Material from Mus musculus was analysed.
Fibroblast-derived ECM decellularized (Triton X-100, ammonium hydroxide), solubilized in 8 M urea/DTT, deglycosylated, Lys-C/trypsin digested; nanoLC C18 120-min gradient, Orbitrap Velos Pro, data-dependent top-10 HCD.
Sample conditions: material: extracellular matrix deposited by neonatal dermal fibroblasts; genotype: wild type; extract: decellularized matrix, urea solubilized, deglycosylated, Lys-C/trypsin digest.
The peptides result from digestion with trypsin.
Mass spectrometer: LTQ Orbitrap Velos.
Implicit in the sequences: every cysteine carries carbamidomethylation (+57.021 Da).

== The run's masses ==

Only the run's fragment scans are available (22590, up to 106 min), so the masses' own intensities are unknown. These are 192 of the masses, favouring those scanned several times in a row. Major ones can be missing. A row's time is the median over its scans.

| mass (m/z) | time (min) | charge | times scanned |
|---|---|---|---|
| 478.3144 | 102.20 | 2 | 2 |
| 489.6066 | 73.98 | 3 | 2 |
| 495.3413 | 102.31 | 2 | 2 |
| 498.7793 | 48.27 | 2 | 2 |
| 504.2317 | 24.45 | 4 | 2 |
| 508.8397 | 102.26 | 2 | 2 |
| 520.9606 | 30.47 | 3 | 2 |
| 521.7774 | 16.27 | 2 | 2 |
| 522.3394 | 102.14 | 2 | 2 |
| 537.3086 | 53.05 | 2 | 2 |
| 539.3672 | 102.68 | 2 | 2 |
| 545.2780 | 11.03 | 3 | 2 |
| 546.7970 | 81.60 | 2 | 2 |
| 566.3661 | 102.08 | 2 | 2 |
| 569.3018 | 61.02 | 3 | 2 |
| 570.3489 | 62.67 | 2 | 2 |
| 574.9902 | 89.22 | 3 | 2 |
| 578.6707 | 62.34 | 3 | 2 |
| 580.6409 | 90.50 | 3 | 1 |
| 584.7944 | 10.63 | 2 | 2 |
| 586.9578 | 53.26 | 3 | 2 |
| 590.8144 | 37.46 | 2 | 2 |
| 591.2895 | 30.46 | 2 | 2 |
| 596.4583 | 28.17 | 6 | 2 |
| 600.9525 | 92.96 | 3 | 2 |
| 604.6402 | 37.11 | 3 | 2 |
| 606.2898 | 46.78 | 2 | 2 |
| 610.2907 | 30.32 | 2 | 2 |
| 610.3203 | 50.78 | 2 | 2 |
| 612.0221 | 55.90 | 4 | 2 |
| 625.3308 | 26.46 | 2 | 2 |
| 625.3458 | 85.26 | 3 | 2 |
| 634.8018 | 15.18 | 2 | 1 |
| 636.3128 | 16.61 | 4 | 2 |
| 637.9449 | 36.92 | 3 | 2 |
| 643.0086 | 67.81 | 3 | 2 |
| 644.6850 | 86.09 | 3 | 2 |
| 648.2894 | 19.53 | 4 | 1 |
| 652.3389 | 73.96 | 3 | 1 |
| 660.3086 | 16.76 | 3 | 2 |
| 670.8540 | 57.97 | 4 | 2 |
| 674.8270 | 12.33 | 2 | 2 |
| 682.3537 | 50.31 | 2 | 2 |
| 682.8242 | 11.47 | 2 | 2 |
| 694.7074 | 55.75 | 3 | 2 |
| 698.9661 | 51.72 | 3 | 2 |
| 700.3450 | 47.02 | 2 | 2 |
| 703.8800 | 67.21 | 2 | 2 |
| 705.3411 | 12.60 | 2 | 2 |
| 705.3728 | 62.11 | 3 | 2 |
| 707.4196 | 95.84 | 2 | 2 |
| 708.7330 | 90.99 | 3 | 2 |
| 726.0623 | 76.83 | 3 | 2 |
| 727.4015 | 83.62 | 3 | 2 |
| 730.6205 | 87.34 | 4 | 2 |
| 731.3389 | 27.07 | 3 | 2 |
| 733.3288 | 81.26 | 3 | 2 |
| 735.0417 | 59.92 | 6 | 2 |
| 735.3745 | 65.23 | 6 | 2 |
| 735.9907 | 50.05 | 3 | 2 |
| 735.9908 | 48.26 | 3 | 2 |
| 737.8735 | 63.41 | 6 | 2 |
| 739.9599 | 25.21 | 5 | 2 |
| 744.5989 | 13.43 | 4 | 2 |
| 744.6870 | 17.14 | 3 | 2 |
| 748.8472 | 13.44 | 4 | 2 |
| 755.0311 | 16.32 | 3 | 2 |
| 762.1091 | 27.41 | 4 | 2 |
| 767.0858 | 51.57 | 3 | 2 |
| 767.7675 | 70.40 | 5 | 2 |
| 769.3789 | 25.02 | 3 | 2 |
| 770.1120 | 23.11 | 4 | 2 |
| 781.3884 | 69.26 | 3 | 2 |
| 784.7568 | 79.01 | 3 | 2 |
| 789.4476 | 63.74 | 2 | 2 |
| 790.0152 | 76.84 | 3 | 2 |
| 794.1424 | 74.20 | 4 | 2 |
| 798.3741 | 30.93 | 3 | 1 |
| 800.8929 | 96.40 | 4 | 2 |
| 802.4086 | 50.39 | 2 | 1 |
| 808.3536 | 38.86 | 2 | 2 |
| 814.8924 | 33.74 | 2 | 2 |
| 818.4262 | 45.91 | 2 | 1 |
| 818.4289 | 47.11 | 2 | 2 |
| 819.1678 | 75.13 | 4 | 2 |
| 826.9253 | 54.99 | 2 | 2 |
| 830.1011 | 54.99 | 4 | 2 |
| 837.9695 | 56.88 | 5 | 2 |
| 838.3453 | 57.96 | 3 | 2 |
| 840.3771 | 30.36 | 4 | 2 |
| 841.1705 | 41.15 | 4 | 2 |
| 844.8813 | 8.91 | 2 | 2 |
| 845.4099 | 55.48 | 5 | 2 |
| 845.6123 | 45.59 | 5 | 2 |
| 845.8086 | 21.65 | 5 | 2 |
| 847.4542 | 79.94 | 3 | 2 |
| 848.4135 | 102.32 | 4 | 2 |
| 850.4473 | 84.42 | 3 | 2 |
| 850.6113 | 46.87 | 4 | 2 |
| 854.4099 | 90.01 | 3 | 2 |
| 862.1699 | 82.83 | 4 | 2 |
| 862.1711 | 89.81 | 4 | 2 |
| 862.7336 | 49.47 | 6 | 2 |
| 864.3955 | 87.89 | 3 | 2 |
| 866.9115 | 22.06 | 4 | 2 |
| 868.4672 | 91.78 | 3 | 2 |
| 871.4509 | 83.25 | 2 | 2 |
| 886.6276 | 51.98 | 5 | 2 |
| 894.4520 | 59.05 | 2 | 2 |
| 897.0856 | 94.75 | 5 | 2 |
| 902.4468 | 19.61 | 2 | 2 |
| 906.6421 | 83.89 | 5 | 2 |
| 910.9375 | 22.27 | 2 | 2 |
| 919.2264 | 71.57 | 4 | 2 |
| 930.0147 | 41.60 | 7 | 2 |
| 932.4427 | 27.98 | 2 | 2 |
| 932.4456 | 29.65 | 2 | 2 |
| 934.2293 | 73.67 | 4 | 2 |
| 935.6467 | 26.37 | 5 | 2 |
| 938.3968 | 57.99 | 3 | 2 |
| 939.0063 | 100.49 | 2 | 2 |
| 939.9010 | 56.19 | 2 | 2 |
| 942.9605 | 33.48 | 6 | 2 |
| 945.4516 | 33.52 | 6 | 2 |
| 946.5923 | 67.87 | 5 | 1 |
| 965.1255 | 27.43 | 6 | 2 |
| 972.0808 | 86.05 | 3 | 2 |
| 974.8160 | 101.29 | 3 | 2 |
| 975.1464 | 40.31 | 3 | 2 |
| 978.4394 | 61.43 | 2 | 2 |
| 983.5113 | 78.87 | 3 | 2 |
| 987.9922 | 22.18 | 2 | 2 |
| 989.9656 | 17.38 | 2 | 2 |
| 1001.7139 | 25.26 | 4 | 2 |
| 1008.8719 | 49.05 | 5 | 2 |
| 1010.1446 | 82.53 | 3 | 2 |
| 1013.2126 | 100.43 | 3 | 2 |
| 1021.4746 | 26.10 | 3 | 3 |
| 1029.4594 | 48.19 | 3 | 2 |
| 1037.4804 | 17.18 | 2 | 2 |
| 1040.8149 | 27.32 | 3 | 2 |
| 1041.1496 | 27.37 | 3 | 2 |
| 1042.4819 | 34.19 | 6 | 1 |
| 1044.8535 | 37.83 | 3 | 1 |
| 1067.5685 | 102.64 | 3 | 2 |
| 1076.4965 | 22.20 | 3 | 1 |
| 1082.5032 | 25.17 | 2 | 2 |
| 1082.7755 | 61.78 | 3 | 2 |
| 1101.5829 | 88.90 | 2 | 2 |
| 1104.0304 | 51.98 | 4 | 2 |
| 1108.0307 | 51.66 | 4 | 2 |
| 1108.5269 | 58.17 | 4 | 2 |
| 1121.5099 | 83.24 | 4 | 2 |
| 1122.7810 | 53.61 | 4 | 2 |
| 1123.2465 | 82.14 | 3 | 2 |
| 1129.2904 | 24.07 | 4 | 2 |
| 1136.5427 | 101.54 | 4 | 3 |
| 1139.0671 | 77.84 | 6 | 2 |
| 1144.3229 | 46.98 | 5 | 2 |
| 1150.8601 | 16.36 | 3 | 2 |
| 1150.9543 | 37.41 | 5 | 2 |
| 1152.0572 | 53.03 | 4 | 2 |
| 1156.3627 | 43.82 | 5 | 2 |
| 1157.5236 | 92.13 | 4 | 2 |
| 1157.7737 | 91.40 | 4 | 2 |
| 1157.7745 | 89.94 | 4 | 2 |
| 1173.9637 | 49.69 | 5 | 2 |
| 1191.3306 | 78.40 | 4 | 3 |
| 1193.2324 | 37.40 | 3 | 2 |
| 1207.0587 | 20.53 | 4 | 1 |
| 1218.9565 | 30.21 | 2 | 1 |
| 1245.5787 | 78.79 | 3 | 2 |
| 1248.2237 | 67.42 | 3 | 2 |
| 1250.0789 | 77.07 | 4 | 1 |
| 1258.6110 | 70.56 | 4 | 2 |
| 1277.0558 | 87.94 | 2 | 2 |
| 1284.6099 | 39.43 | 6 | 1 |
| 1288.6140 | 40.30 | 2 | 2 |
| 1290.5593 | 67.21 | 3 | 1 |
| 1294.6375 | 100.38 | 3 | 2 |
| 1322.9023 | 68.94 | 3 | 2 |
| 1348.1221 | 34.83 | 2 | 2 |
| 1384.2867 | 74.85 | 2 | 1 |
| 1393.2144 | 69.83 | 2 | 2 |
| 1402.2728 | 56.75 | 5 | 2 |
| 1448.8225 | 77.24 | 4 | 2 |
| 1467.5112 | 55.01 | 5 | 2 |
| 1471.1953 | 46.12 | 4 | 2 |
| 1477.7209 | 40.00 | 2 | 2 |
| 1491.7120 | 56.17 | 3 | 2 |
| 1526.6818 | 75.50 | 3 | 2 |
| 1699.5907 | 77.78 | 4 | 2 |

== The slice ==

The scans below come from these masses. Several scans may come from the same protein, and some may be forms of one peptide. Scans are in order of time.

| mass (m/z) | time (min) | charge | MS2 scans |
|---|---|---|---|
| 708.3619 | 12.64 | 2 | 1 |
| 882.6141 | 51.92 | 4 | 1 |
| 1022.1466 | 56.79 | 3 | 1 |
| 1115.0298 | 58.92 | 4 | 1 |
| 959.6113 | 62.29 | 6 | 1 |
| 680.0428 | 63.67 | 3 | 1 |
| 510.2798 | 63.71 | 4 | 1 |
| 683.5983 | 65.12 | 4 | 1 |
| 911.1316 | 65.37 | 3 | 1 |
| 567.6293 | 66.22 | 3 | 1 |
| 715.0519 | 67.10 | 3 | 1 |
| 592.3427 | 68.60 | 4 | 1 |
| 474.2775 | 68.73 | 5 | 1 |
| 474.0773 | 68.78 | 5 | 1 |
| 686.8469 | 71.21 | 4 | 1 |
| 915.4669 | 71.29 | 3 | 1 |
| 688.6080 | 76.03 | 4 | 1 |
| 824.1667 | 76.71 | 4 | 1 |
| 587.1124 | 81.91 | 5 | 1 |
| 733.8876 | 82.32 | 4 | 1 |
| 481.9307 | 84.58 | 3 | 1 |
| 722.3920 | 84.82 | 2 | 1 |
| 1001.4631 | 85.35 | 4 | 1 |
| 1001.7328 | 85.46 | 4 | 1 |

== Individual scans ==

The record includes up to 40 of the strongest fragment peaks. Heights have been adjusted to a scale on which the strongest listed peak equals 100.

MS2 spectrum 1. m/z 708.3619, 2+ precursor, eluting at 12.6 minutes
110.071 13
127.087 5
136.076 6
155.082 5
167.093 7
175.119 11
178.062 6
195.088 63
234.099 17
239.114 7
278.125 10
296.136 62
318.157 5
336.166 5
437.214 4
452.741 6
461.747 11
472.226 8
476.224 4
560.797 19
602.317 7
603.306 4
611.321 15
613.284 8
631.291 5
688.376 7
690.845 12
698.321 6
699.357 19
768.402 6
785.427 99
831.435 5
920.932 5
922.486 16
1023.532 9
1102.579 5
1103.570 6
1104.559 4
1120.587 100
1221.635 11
Peak assignments: 175.12 = y1+ +R, 688.38 = y6+, 785.43 = y7+ +P, 922.49 = y8+ +H, 461.75 = y8++, 1023.53 = y9+ +T, 1120.59 = y10+ +P, 560.80 = y10++, 1221.64 = y11+ +T, 611.32 = y11++, 195.09 = b2+ +GH, 296.14 = b3+ +T, 631.29 = b6+ +PTH, 768.40 = y7-NH3+, 452.74 = y8-H2O++, 1102.58 = y10-H2O+, 1103.57 = y10-NH3+, 602.32 = y11-H2O++, 278.13 = b3-H2O+, 476.22 = b5-H2O+, 613.28 = b6-H2O+, 167.09 = a2+, 699.36 = precursor-H2O++, 127.09 = int PG-CO, 155.08 = int PG, 239.11 = int HT, 318.16 = int HTP-H2O, 336.17 = int HTP, 437.21 = int HTPT, 110.07 = immonium H
Ranked matches:
1. GHTPTHPGTLNQR [confident, 99%]

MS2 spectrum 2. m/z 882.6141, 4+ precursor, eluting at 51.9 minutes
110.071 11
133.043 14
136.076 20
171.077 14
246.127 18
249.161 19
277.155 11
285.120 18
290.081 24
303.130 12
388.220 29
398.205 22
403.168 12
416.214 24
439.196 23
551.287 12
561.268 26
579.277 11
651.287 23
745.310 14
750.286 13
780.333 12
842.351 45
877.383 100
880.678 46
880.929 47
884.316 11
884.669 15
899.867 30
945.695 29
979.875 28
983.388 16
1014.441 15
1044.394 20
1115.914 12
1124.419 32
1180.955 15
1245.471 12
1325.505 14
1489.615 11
Peak assignments: 651.29 = y6+, 780.33 = y7+ +E, 877.38 = y8+ +P, 439.20 = y8++, 1014.44 = y9+ +H, 1489.62 = y13+, 745.31 = y13++, 842.35 = y15++ +GH, 899.87 = y16++ +N(+0.98), 979.88 = y17++ +C, 1044.39 = y18++ +E, 1124.42 = y19++ +C, 1180.96 = y20++ +L, 1245.47 = y21++ +E, 945.70 = y24+++ +GQC, 983.39 = y25+++ +L, 303.13 = b4+, 416.21 = b5+ +L, 579.28 = b6+ +Y, 1115.91 = y19-NH3++, 285.12 = b4-H2O+, 398.21 = b5-H2O+, 561.27 = b6-H2O+, 388.22 = a5+, 249.16 = int LY-CO, 277.16 = int LY, 290.08 = int CE, 110.07 = immonium H, 133.04 = immonium C(cam), 136.08 = immonium Y
Ranked matches:
1. TGSGLYLGQCELCECN(+0.98)GHSDLCHPETGACSR isolated at M+1 [fairly confident, 90%]

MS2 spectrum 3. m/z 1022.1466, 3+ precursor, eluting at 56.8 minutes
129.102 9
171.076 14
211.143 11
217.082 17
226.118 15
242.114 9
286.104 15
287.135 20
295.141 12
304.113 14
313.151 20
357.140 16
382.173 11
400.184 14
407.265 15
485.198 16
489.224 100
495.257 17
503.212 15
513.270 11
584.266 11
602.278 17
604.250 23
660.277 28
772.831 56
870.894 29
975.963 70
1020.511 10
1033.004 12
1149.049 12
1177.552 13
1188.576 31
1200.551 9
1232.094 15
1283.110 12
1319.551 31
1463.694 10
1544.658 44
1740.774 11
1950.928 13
Peak assignments: nothing assigned
Ranked matches: unidentified

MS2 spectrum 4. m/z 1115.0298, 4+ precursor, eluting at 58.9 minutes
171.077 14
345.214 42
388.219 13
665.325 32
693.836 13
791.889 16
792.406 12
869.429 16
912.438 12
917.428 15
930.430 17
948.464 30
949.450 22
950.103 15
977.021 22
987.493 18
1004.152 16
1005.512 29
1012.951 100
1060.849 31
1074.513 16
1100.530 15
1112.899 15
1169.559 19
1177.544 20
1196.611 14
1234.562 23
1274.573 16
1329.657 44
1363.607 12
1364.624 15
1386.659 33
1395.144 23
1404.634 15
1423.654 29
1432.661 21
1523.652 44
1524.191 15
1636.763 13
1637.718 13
Peak assignments: nothing assigned
Ranked matches: no peptide assigned

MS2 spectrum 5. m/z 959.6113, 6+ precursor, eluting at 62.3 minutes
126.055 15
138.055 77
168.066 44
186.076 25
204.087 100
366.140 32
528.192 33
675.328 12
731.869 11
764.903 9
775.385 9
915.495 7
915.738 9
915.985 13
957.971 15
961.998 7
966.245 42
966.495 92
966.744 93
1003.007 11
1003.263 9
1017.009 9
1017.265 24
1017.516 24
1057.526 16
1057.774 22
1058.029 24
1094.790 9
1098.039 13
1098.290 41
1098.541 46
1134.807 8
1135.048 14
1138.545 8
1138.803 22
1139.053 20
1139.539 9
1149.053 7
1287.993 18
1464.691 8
Peak assignments: nothing assigned
Ranked matches: no peptide assigned

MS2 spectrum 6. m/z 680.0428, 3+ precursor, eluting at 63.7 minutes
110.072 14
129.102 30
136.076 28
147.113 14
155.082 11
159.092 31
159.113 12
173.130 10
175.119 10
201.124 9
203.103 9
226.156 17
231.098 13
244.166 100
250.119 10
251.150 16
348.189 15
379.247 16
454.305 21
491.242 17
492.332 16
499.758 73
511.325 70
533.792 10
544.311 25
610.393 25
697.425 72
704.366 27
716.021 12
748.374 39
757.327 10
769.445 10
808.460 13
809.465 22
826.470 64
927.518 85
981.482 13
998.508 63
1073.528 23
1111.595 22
Peak assignments: 147.11 = y1+ +K, 244.17 = y2+ +P, 454.31 = y4+ +PL, 511.33 = y5+ +G, 610.39 = y6+ +V, 697.43 = y7+ +S, 826.47 = y8+ +E, 927.52 = y9+ +T, 379.25 = b3+ +KLH, 492.33 = b4+ +I, 769.45 = b6+ +NY, 998.51 = b8+ +NN(+0.98), 499.76 = b8++, 1111.60 = b9+ +L, 129.10 = y1-H2O+, 226.16 = y2-H2O+, 808.46 = y8-H2O+, 981.48 = b8-NH3+, 491.24 = b8-NH3++, 155.08 = int GP, 203.10 = int TE-CO, 231.10 = int TE, 251.15 = int LH, 110.07 = immonium H, 136.08 = immonium Y
Ranked matches:
1. KLHINYNN(+0.98)LTESVGPLPK [leaning, 65%]
2. KLHINYN(+0.98)NLTESVGPLPK [doubtful, 20%]
3. KLHIN(+0.98)YNNLTESVGPLPK [doubtful, 10%]

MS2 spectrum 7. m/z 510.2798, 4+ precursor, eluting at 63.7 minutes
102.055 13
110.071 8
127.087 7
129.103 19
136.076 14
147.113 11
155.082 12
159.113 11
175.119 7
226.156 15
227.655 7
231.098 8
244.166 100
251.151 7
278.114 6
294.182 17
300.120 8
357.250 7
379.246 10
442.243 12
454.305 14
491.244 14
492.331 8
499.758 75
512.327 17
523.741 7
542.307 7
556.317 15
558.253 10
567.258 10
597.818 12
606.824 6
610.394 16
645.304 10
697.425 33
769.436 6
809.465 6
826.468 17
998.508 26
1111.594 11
Peak assignments: 147.11 = y1+ +K, 244.17 = y2+ +P, 357.25 = y3+ +L, 454.31 = y4+ +P, 227.66 = y4++, 610.39 = y6+ +VG, 697.43 = y7+ +S, 826.47 = y8+ +E, 379.25 = b3+ +KLH, 127.09 = b3+++, 492.33 = b4+ +I, 769.44 = b6+ +NY, 442.24 = b7++ +N, 998.51 = b8+ +N(+0.98), 499.76 = b8++, 1111.59 = b9+ +L, 606.82 = b10++ +T, 129.10 = y1-H2O+, 226.16 = y2-H2O+, 491.24 = b8-NH3++, 597.82 = b10-H2O++, 155.08 = int GP, 231.10 = int TE, 251.15 = int LH, 278.11 = int NY, 102.06 = immonium E, 110.07 = immonium H, 136.08 = immonium Y
Ranked matches:
1. KLHINYNN(+0.98)LTESVGPLPK [fairly confident, 90%]
2. KLHINYN(+0.98)NLTESVGPLPK [doubtful, 5%]

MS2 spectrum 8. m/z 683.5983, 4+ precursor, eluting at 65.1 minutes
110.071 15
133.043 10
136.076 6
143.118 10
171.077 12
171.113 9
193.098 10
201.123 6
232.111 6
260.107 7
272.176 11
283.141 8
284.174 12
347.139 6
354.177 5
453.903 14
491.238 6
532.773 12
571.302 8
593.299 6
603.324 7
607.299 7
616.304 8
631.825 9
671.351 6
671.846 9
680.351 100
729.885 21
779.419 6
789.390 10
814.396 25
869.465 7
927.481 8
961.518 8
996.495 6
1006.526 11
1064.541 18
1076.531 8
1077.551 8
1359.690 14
Peak assignments: 284.17 = y2+ +HK, 571.30 = y4+ +TW, 869.47 = y7+ +AQV, 1006.53 = y8+ +H, 631.83 = y11++ +GQA, 1359.69 = y12+ +P, 680.35 = y12++, 453.90 = y12+++, 729.89 = y13++ +V, 779.42 = y14++ +V, 171.11 = b2+ +VA, 814.40 = b8+, 927.48 = b9+ +L, 671.35 = y12-H2O++, 1064.54 = y19-H2O++, 996.50 = b10-H2O+, 143.12 = a2+, 201.12 = int LS, 232.11 = int CV-CO, 260.11 = int CV, 283.14 = int PGQ, 347.14 = int SCV, 354.18 = int PGQA, 491.24 = int PGQAH, 110.07 = immonium H, 133.04 = immonium C(cam)
Ranked matches:
1. VAEGQTLDLSCVVPGQAHAQVTWHK [confident, 99%]

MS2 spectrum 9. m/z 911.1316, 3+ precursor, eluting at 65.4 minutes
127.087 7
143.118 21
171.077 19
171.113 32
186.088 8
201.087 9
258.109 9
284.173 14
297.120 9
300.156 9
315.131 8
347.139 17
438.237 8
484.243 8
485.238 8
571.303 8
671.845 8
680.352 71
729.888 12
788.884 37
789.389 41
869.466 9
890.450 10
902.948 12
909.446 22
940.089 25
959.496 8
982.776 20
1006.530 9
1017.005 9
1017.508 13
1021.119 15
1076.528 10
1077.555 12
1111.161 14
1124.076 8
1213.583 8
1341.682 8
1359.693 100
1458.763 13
The same neutral mass as scan 8, in a different charge state and at about the same time. Recurring here: scan 8's b2+, y2+, y4+, y7+, y8+, y12+, y12++ and y13++.
Peak assignments: 284.17 = y2+ +HK, 571.30 = y4+ +TW, 869.47 = y7+ +AQV, 1006.53 = y8+ +H, 1077.56 = y9+ +A, 1359.69 = y12+ +PGQ, 680.35 = y12++, 1458.76 = y13+ +V, 729.89 = y13++, 902.95 = y16++ +SCV, 959.50 = y17++ +L, 1017.01 = y18++ +D, 1124.08 = y20++ +TL, 171.11 = b2+ +VA, 300.16 = b3+ +E, 485.24 = b5+ +GQ, 1341.68 = y12-H2O+, 671.85 = y12-NH3++, 143.12 = a2+, 186.09 = int GQ, 201.09 = int AE, 258.11 = int AEG, 297.12 = int EGQ-H2O, 315.13 = int EGQ, 347.14 = int SCV, 1017.51 = y18++ M+1
Ranked matches:
1. VAEGQTLDLSCVVPGQAHAQVTWHK [confident, 99%]

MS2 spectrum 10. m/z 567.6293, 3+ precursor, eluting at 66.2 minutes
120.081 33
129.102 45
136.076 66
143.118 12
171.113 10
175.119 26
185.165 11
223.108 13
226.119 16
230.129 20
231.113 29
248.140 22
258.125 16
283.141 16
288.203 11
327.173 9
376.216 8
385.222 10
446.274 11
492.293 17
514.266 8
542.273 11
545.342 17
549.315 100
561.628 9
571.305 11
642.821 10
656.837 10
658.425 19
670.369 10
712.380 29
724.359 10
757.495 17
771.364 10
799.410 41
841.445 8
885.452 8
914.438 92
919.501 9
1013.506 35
Peak assignments: 175.12 = y1+ +R, 288.20 = y2+ +L, 492.29 = y4+ +GF, 549.32 = y5+ +G, 712.38 = y6+ +Y, 799.41 = y7+ +S, 914.44 = y8+ +D, 1013.51 = y9+ +V, 571.31 = y10++ +K, 656.84 = y12++ +GN, 258.13 = b2-H2O+, 542.27 = b5-H2O+, 670.37 = b6-H2O+, 385.22 = b7-H2O++, 885.45 = b8-NH3+, 248.14 = a2+, 561.63 = precursor-H2O+++, 143.12 = int LG-CO, 171.11 = int LG, 120.08 = immonium F, 136.08 = immonium Y
Ranked matches:
1. QFLGNKVDSYGGFLR [confident, 99%]

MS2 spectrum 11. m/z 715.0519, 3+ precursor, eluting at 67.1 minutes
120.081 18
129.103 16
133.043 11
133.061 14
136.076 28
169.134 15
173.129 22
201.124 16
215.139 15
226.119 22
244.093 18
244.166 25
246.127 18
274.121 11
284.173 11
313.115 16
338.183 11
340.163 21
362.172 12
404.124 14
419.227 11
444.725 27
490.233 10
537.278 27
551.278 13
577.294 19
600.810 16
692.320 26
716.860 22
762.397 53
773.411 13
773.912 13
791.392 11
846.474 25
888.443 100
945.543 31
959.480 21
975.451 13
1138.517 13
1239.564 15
Peak assignments: 419.23 = y4+, 577.29 = y6+ +GT, 692.32 = y7+ +N(+0.98), 791.39 = y8+ +V, 888.44 = y9+ +P, 444.73 = y9++, 959.48 = y10+ +A, 201.12 = b2+ +SL, 129.10 = y1-H2O+, 173.13 = a2+
Ranked matches:
1. SLTQGSLIVGNLAPVN(+0.98)GTSQGK isolated at M+1 [fairly confident, 85%]
2. something else [doubtful, 15%]

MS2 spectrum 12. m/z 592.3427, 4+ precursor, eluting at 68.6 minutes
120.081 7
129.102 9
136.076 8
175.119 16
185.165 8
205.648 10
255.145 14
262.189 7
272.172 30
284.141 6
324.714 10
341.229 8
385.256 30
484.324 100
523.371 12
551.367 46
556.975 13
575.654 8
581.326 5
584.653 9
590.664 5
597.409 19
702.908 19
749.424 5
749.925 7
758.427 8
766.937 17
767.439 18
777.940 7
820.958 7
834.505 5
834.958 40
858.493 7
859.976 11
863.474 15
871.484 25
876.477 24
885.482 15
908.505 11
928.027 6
Peak assignments: 175.12 = y1+ +R, 272.17 = y2+ +P, 385.26 = y3+ +I, 484.32 = y4+ +V, 597.41 = y5+ +L, 702.91 = y12++, 766.94 = y13++ +Q, 859.98 = y14++ +W, 908.51 = y15++ +P, 341.23 = b3+ +LRA, 551.37 = b5+ +PL, 324.71 = b6++ +P, 834.51 = b7+ +W, 749.42 = b12++, 777.94 = b13++ +G, 834.96 = b14++ +N, 556.98 = b14+++, 885.48 = b15++ +T, 590.66 = b15+++, 255.15 = y2-NH3+, 758.43 = y13-NH3++, 876.48 = b15-H2O++, 523.37 = a5+, 284.14 = int PW, 749.93 = b12++ M+1, 767.44 = y13++ M+1
Ranked matches:
1. LRAPLPWQHRIEGNTLVIPR [confident, 99%]

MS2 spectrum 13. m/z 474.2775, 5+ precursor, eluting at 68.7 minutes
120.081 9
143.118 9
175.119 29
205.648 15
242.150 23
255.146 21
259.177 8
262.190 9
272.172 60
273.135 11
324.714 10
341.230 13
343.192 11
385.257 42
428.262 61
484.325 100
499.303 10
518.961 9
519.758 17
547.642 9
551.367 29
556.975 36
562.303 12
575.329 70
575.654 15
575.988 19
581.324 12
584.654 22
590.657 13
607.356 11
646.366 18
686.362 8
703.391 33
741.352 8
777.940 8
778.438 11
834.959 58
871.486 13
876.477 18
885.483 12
Peak assignments: 175.12 = y1+ +R, 272.17 = y2+ +P, 385.26 = y3+ +I, 484.33 = y4+ +V, 341.23 = b3+ +LRA, 551.37 = b5+ +PL, 324.71 = b6++ +P, 777.94 = b13++, 518.96 = b13+++, 834.96 = b14++ +N, 556.98 = b14+++, 885.48 = b15++ +T, 590.66 = b15+++, 255.15 = y2-NH3+, 876.48 = b15-H2O++, 778.44 = b13++ M+1
Ranked matches:
1. LRAPLPWQHRIEGNTLVIPR isolated at M+1 [confident, 99%]

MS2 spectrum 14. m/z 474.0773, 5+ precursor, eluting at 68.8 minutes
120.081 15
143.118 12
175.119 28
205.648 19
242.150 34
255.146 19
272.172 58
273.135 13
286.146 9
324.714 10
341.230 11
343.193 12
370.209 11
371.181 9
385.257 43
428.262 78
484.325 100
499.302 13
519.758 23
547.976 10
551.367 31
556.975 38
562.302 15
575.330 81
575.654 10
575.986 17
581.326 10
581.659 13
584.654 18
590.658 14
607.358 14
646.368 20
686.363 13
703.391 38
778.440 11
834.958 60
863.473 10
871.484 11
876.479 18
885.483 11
Same neutral mass as scan 12, in a different charge state and at about the same time. The peaks in common include that scan's b14++, b14+++, b15++, b15+++, y1+, y2+, y3+ and y4+.
Peak assignments: 175.12 = y1+ +R, 272.17 = y2+ +P, 385.26 = y3+ +I, 484.33 = y4+ +V, 341.23 = b3+ +LRA, 551.37 = b5+ +PL, 324.71 = b6++ +P, 834.96 = b14++, 556.98 = b14+++, 885.48 = b15++ +T, 590.66 = b15+++, 255.15 = y2-NH3+, 876.48 = b15-H2O++
Ranked matches:
1. LRAPLPWQHRIEGNTLVIPR [fairly confident, 90%]

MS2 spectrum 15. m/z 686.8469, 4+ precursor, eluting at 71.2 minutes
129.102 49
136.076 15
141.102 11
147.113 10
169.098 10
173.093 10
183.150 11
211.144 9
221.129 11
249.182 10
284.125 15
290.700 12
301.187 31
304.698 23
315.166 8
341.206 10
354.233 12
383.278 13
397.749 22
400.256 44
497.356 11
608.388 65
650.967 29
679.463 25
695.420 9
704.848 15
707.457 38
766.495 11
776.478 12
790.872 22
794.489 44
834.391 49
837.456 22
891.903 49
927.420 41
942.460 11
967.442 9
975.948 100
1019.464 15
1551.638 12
Peak assignments: 147.11 = y1+ +K, 301.19 = y3+ +GP, 400.26 = y4+ +V, 704.85 = y12++, 790.87 = y14++ +GD, 834.39 = y15++ +S, 891.90 = y16++ +D, 927.42 = y17++ +A, 975.95 = y18++ +P, 650.97 = y18+++, 1019.46 = y19++ +S, 383.28 = b3+ +LRL, 608.39 = b5+ +PQ, 304.70 = b5++, 707.46 = b6+ +V, 354.23 = b6++, 794.49 = b7+ +S, 397.75 = b7++, 129.10 = y1-H2O+, 967.44 = y18-NH3++, 776.48 = b7-H2O+, 679.46 = a6+, 766.50 = a7+, 141.10 = int PA-CO, 169.10 = int PA, 183.15 = int LP-CO, 211.14 = int LP, 284.13 = int PAD, 315.17 = int QVS, 136.08 = immonium Y
Ranked matches:
1. LRLPQVSPADSGDYVCRVESDVGPK [confident, 99%]

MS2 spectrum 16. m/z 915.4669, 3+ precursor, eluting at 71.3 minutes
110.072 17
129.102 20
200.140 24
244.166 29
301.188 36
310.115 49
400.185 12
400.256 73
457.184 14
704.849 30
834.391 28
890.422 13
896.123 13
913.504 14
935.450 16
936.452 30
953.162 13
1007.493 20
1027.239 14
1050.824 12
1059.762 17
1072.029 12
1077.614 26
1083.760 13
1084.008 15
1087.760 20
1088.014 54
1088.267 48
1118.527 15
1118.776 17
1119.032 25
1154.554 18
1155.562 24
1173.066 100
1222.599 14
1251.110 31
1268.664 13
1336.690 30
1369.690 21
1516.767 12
The same neutral mass as scan 15, in a different charge state and at about the same time. The peaks in common include scan 15's y3+, y4+, y12++ and y15++.
Peak assignments: 244.17 = y2+ +PK, 301.19 = y3+ +G, 400.26 = y4+ +V, 704.85 = y12++, 834.39 = y15++ +SGD, 1077.61 = b10+, 1336.69 = b13+ +SGD, 1072.03 = b19++, 1173.07 = b21++ +SD, 1222.60 = b22++ +V, 1251.11 = b23++ +G, 129.10 = y1-H2O+
Ranked matches:
1. LRLPQVSPADSGDYVCRVESDVGPK [fairly confident, 90%]

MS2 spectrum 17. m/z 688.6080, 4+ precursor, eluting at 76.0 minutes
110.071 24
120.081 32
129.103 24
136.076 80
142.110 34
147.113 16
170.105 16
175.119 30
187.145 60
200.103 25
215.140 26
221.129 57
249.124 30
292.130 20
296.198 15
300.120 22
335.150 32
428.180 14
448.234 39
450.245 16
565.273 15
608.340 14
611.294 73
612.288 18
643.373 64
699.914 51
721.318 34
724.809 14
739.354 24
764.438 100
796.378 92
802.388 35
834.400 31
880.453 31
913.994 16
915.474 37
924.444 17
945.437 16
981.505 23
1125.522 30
Peak assignments: 175.12 = y1+ +R, 335.15 = y2+ +C, 448.23 = y3+ +L, 611.29 = y4+ +Y, 739.35 = y5+ +Q, 796.38 = y6+ +G, 924.44 = y7+ +Q, 200.10 = b2+ +AQ, 450.25 = b4+ +IH, 565.27 = b5+ +N(+0.98), 643.37 = b12++, 699.91 = b13++ +I, 764.44 = b14++ +E, 913.99 = b17++ +PSD, 292.13 = int QY, 300.12 = int PSD, 428.18 = int PSDQ, 110.07 = immonium H, 136.08 = immonium Y
Ranked matches:
1. AQIHN(+0.98)GILRLPAIEPSDQGQYLCR isolated at M+1 [fairly confident, 90%]

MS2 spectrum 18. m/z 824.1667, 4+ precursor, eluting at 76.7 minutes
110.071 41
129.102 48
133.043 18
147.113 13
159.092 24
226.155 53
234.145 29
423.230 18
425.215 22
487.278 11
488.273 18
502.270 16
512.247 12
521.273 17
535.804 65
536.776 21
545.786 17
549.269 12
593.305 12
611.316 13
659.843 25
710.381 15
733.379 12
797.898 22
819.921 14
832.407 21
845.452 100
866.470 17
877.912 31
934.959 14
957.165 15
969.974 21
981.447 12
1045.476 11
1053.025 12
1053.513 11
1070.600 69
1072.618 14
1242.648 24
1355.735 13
Peak assignments: 147.11 = y1+ +K, 234.15 = y2+ +S, 521.27 = y4+ +TW, 845.45 = y7+ +PQV, 423.23 = y7++, 487.28 = y8++ +K, 1070.60 = y9+ +P, 535.80 = y9++, 1242.65 = y11+ +GD, 1355.74 = y12+ +L, 1053.03 = y18++, 957.17 = y26+++, 425.22 = b4+, 512.25 = b5+ +S, 611.32 = b6+ +V, 710.38 = b7+ +V, 866.47 = b9+ +VG, 502.27 = b10++ +H, 545.79 = b11++ +S, 659.84 = b13++ +VE, 733.38 = b14++ +F, 797.90 = b15++ +E, 877.91 = b16++ +C, 969.97 = b18++ +LA, 129.10 = y1-H2O+, 536.78 = b11-H2O++, 819.92 = precursor-NH3++++, 226.16 = int PK, 110.07 = immonium H, 133.04 = immonium C(cam), 159.09 = immonium W
Ranked matches:
1. TSVHSVVVGHSVEFECLALGDPKPQVTWSK [confident, 99%]

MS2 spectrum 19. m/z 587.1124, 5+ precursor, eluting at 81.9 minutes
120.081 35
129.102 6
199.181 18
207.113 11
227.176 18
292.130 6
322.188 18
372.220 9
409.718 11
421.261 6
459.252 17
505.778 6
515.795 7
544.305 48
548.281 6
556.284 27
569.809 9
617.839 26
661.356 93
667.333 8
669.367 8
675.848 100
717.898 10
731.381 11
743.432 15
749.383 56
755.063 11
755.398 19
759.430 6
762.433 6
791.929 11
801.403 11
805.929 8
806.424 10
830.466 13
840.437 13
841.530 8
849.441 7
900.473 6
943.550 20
Peak assignments: 322.19 = y2+ +FR, 548.28 = y4+ +PE, 409.72 = y7++ +GGR, 459.25 = y8++ +V, 515.80 = y9++ +L, 544.31 = y10++ +G, 617.84 = y11++ +F, 661.36 = y12++ +S, 717.90 = y13++ +I, 731.38 = y19+++, 755.06 = y20+++ +A, 556.28 = b5+, 669.37 = b6+ +L, 505.78 = b9++ +ANR, 569.81 = b10++ +Q, 675.85 = b12++ +PD, 749.38 = b13++ +F, 805.93 = b14++ +I, 849.44 = b15++ +S, 801.40 = y7-NH3+, 900.47 = y8-NH3+, 667.33 = b12-NH3++, 840.44 = b15-H2O++, 292.13 = int SFG, 120.08 = immonium F, 755.40 = y20+++ M+1, 806.42 = b14++ M+1
Ranked matches:
1. RSPTNLANRQPDFISFGLVGGRPEFR [confident, 99%]

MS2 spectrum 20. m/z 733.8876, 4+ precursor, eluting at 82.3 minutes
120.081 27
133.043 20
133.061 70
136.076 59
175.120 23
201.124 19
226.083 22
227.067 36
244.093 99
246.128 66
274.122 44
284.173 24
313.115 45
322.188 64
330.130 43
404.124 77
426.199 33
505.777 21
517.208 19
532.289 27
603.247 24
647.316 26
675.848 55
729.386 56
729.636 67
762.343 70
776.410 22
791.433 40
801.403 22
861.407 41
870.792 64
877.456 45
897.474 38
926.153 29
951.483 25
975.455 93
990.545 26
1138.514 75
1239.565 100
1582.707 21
Peak assignments: 175.12 = y1+ +R, 322.19 = y2+ +F, 791.43 = y14++, 897.47 = y16++ +PD, 505.78 = b9++, 675.85 = b12++ +QPD, 951.48 = b17++, 870.79 = b24+++, 801.40 = y7-NH3+, 729.39 = precursor-NH3++++, 120.08 = immonium F, 729.64 = precursor-NH3++++ M+1
Ranked matches:
1. RSPTNLANRQPDFISFGLVGGRPEFR isolated at M+1 [tentative, 60%]
2. something else [tentative, 40%]

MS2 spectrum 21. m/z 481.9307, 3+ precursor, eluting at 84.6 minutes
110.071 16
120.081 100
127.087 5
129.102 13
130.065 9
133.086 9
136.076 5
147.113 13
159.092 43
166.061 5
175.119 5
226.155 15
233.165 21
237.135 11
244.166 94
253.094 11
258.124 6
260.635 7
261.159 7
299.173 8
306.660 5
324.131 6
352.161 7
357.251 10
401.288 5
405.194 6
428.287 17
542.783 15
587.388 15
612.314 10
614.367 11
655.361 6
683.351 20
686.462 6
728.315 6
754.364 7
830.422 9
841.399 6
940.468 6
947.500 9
Peak assignments: 147.11 = y1+ +K, 244.17 = y2+ +P, 357.25 = y3+ +L, 428.29 = y4+ +A, 614.37 = y5+ +W, 947.50 = y8+ +DAF, 542.78 = y9++ +H, 261.16 = b2+ +FL, 612.31 = b5+ +VHD, 306.66 = b5++, 683.35 = b6+ +A, 830.42 = b7+ +F, 129.10 = y1-H2O+, 226.16 = y2-H2O+, 299.17 = y5-NH3++, 233.17 = a2+, 655.36 = a6+, 237.14 = int VH, 253.09 = int HD, 258.12 = int WA, 324.13 = int HDA, 352.16 = int VHD, 405.19 = int AFW, 110.07 = immonium H, 120.08 = immonium F, 159.09 = immonium W
Ranked matches:
1. FLVHDAFWALPK [confident, 99%]

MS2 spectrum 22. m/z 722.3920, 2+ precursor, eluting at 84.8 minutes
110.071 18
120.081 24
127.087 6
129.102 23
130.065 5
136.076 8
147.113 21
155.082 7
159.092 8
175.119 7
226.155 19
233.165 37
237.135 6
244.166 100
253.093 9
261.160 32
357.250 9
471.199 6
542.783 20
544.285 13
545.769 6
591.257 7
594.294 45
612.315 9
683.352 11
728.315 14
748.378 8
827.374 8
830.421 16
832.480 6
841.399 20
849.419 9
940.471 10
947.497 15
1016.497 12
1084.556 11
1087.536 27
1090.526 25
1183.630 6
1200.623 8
The same neutral mass as scan 21, in a different charge state and at about the same time. Shared peaks include scan 21's b5+, b6+, b7+, y1+, y2+, y3+, y8+ and y9++.
Peak assignments: 147.11 = y1+ +K, 244.17 = y2+ +P, 357.25 = y3+ +L, 832.48 = y7+, 947.50 = y8+ +D, 1084.56 = y9+ +H, 542.78 = y9++, 1183.63 = y10+ +V, 261.16 = b2+ +FL, 612.32 = b5+ +VHD, 683.35 = b6+ +A, 830.42 = b7+ +F, 1016.50 = b8+ +W, 1087.54 = b9+ +A, 1200.62 = b10+ +L, 129.10 = y1-H2O+, 226.16 = y2-H2O+, 233.17 = a2+, 237.14 = int VH, 253.09 = int HD, 471.20 = int HDAF, 110.07 = immonium H, 120.08 = immonium F, 159.09 = immonium W
Ranked matches:
1. FLVHDAFWALPK [confident, 99%]

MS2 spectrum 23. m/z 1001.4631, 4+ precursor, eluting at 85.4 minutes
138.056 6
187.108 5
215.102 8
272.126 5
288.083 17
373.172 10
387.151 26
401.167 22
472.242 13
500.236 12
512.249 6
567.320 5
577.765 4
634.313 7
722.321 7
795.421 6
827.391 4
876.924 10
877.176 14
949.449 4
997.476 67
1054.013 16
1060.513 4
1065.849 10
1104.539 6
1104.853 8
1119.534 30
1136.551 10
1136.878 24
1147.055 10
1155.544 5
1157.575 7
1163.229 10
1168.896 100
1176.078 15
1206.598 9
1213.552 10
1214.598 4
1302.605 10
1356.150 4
Peak assignments: 722.32 = y6+, 1213.55 = y11+, 997.48 = y18++, 1119.53 = y20++ +ML, 1176.08 = y21++ +L, 215.10 = b2+ +VD, 272.13 = b3+ +G, 387.15 = b4+ +D, 500.24 = b5+ +L, 1054.01 = b19++, 1147.06 = b21++ +SV, 187.11 = a2+, 472.24 = a5+, 288.08 = int DGD, 401.17 = int DGDL
Ranked matches:
1. VDGDLP(+15.99)PDSRLEN(-17.03)NMLMLPSVRPEDAGTYVCTATNR [doubtful, 10%]
2. VDGDLPP(+15.99)DSRLEN(-17.03)NMLMLPSVRPEDAGTYVCTATNR [doubtful, 10%]
3. VDGDLPPDSRLEN(-17.03)NM(+15.99)LMLPSVRPEDAGTYVCTATNR [doubtful, 10%]
4. VDGDLPPDSRLENN(-17.03)M(+15.99)LMLPSVRPEDAGTYVCTATNR [doubtful, 10%]
5. something else [tentative, 60%]

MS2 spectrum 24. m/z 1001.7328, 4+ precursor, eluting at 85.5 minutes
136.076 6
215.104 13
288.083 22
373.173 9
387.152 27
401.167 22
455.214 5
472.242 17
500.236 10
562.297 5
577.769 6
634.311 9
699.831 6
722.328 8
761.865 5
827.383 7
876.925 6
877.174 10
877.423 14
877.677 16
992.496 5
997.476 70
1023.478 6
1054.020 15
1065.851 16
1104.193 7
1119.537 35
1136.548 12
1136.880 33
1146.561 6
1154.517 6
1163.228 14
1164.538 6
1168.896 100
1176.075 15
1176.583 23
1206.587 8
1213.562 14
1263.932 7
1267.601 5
Peak assignments: 562.30 = y5+, 722.33 = y6+ +C, 1213.56 = y11+, 997.48 = y18++, 1054.02 = y19++ +L, 1119.54 = y20++ +M, 1176.08 = y21++ +L, 1065.85 = y28+++, 1104.19 = y29+++ +D, 1136.55 = y30+++ +P, 1168.90 = y31+++ +P, 1206.59 = y32+++ +L, 1263.93 = y34+++ +GD, 215.10 = b2+ +VD, 387.15 = b4+ +GD, 500.24 = b5+ +L, 761.87 = b14++, 827.38 = b15++ +M, 472.24 = a5+, 288.08 = int DGD, 401.17 = int DGDL, 136.08 = immonium Y, 1136.88 = y30+++ M+1, 1176.58 = y21++ M+1
Ranked matches:
1. VDGDLPPDSRLENNMLMLPSVRPEDAGTYVCTATNR [fairly confident, 90%]

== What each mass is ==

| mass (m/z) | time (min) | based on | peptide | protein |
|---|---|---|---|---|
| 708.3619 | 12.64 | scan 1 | GHTPTHPGTLNQR | Hspg2 |
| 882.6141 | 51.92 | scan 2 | TGSGLYLGQCELCECN(+0.98)GHSDLCHPETGACSR isolated at M+1 | Hspg2 |
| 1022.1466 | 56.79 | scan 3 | unknown | - |
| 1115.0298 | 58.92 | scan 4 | unknown | - |
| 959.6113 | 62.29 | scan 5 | unknown | - |
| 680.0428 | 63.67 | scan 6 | KLHINYNN(+0.98)LTESVGPLPK (site uncertain) | Lum |
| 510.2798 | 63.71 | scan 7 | KLHINYNN(+0.98)LTESVGPLPK (site uncertain) | Lum |
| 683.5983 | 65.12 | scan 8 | VAEGQTLDLSCVVPGQAHAQVTWHK | Hspg2 |
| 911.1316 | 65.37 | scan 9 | VAEGQTLDLSCVVPGQAHAQVTWHK | Hspg2 |
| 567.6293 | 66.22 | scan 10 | QFLGNKVDSYGGFLR | Hspg2 |
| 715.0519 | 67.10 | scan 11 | SLTQGSLIVGNLAPVN(+0.98)GTSQGK isolated at M+1 | Hspg2 |
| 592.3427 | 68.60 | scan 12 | LRAPLPWQHRIEGNTLVIPR | Hspg2 |
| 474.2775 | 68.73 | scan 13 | LRAPLPWQHRIEGNTLVIPR isolated at M+1 | Hspg2 |
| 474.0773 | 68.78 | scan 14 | LRAPLPWQHRIEGNTLVIPR | Hspg2 |
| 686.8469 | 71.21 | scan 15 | LRLPQVSPADSGDYVCRVESDVGPK | a variant or close relative of Hspg2 |
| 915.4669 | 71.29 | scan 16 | LRLPQVSPADSGDYVCRVESDVGPK | a variant or close relative of Hspg2 |
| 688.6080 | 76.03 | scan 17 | AQIHN(+0.98)GILRLPAIEPSDQGQYLCR isolated at M+1 | Hspg2 |
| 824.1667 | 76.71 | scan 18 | TSVHSVVVGHSVEFECLALGDPKPQVTWSK | Hspg2 |
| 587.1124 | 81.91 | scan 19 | RSPTNLANRQPDFISFGLVGGRPEFR | Hspg2 |
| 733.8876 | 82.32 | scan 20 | RSPTNLANRQPDFISFGLVGGRPEFR isolated at M+1 (uncertain) | Hspg2, if the peptide is right |
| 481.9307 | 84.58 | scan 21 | FLVHDAFWALPK | Hspg2 |
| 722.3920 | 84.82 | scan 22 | FLVHDAFWALPK | Hspg2 |
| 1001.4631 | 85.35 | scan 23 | VDGDLP(+15.99)PDSRLEN(-17.03)NMLMLPSVRPEDAGTYVCTATNR (only a guess) | Hspg2, if the peptide is right |
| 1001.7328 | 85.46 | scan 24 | VDGDLPPDSRLENNMLMLPSVRPEDAGTYVCTATNR | Hspg2 |

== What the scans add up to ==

- Scans 1, 2, 8, 9, 10, 11, 12, 13, 14, 15, 16, 17, 18, 19, 21, 22 and 24: 12 peptides of Basement membrane-specific heparan sulfate proteoglycan core protein (Hspg2, Q05793) or of its close relatives. Scans 20 and 23 may belong here too.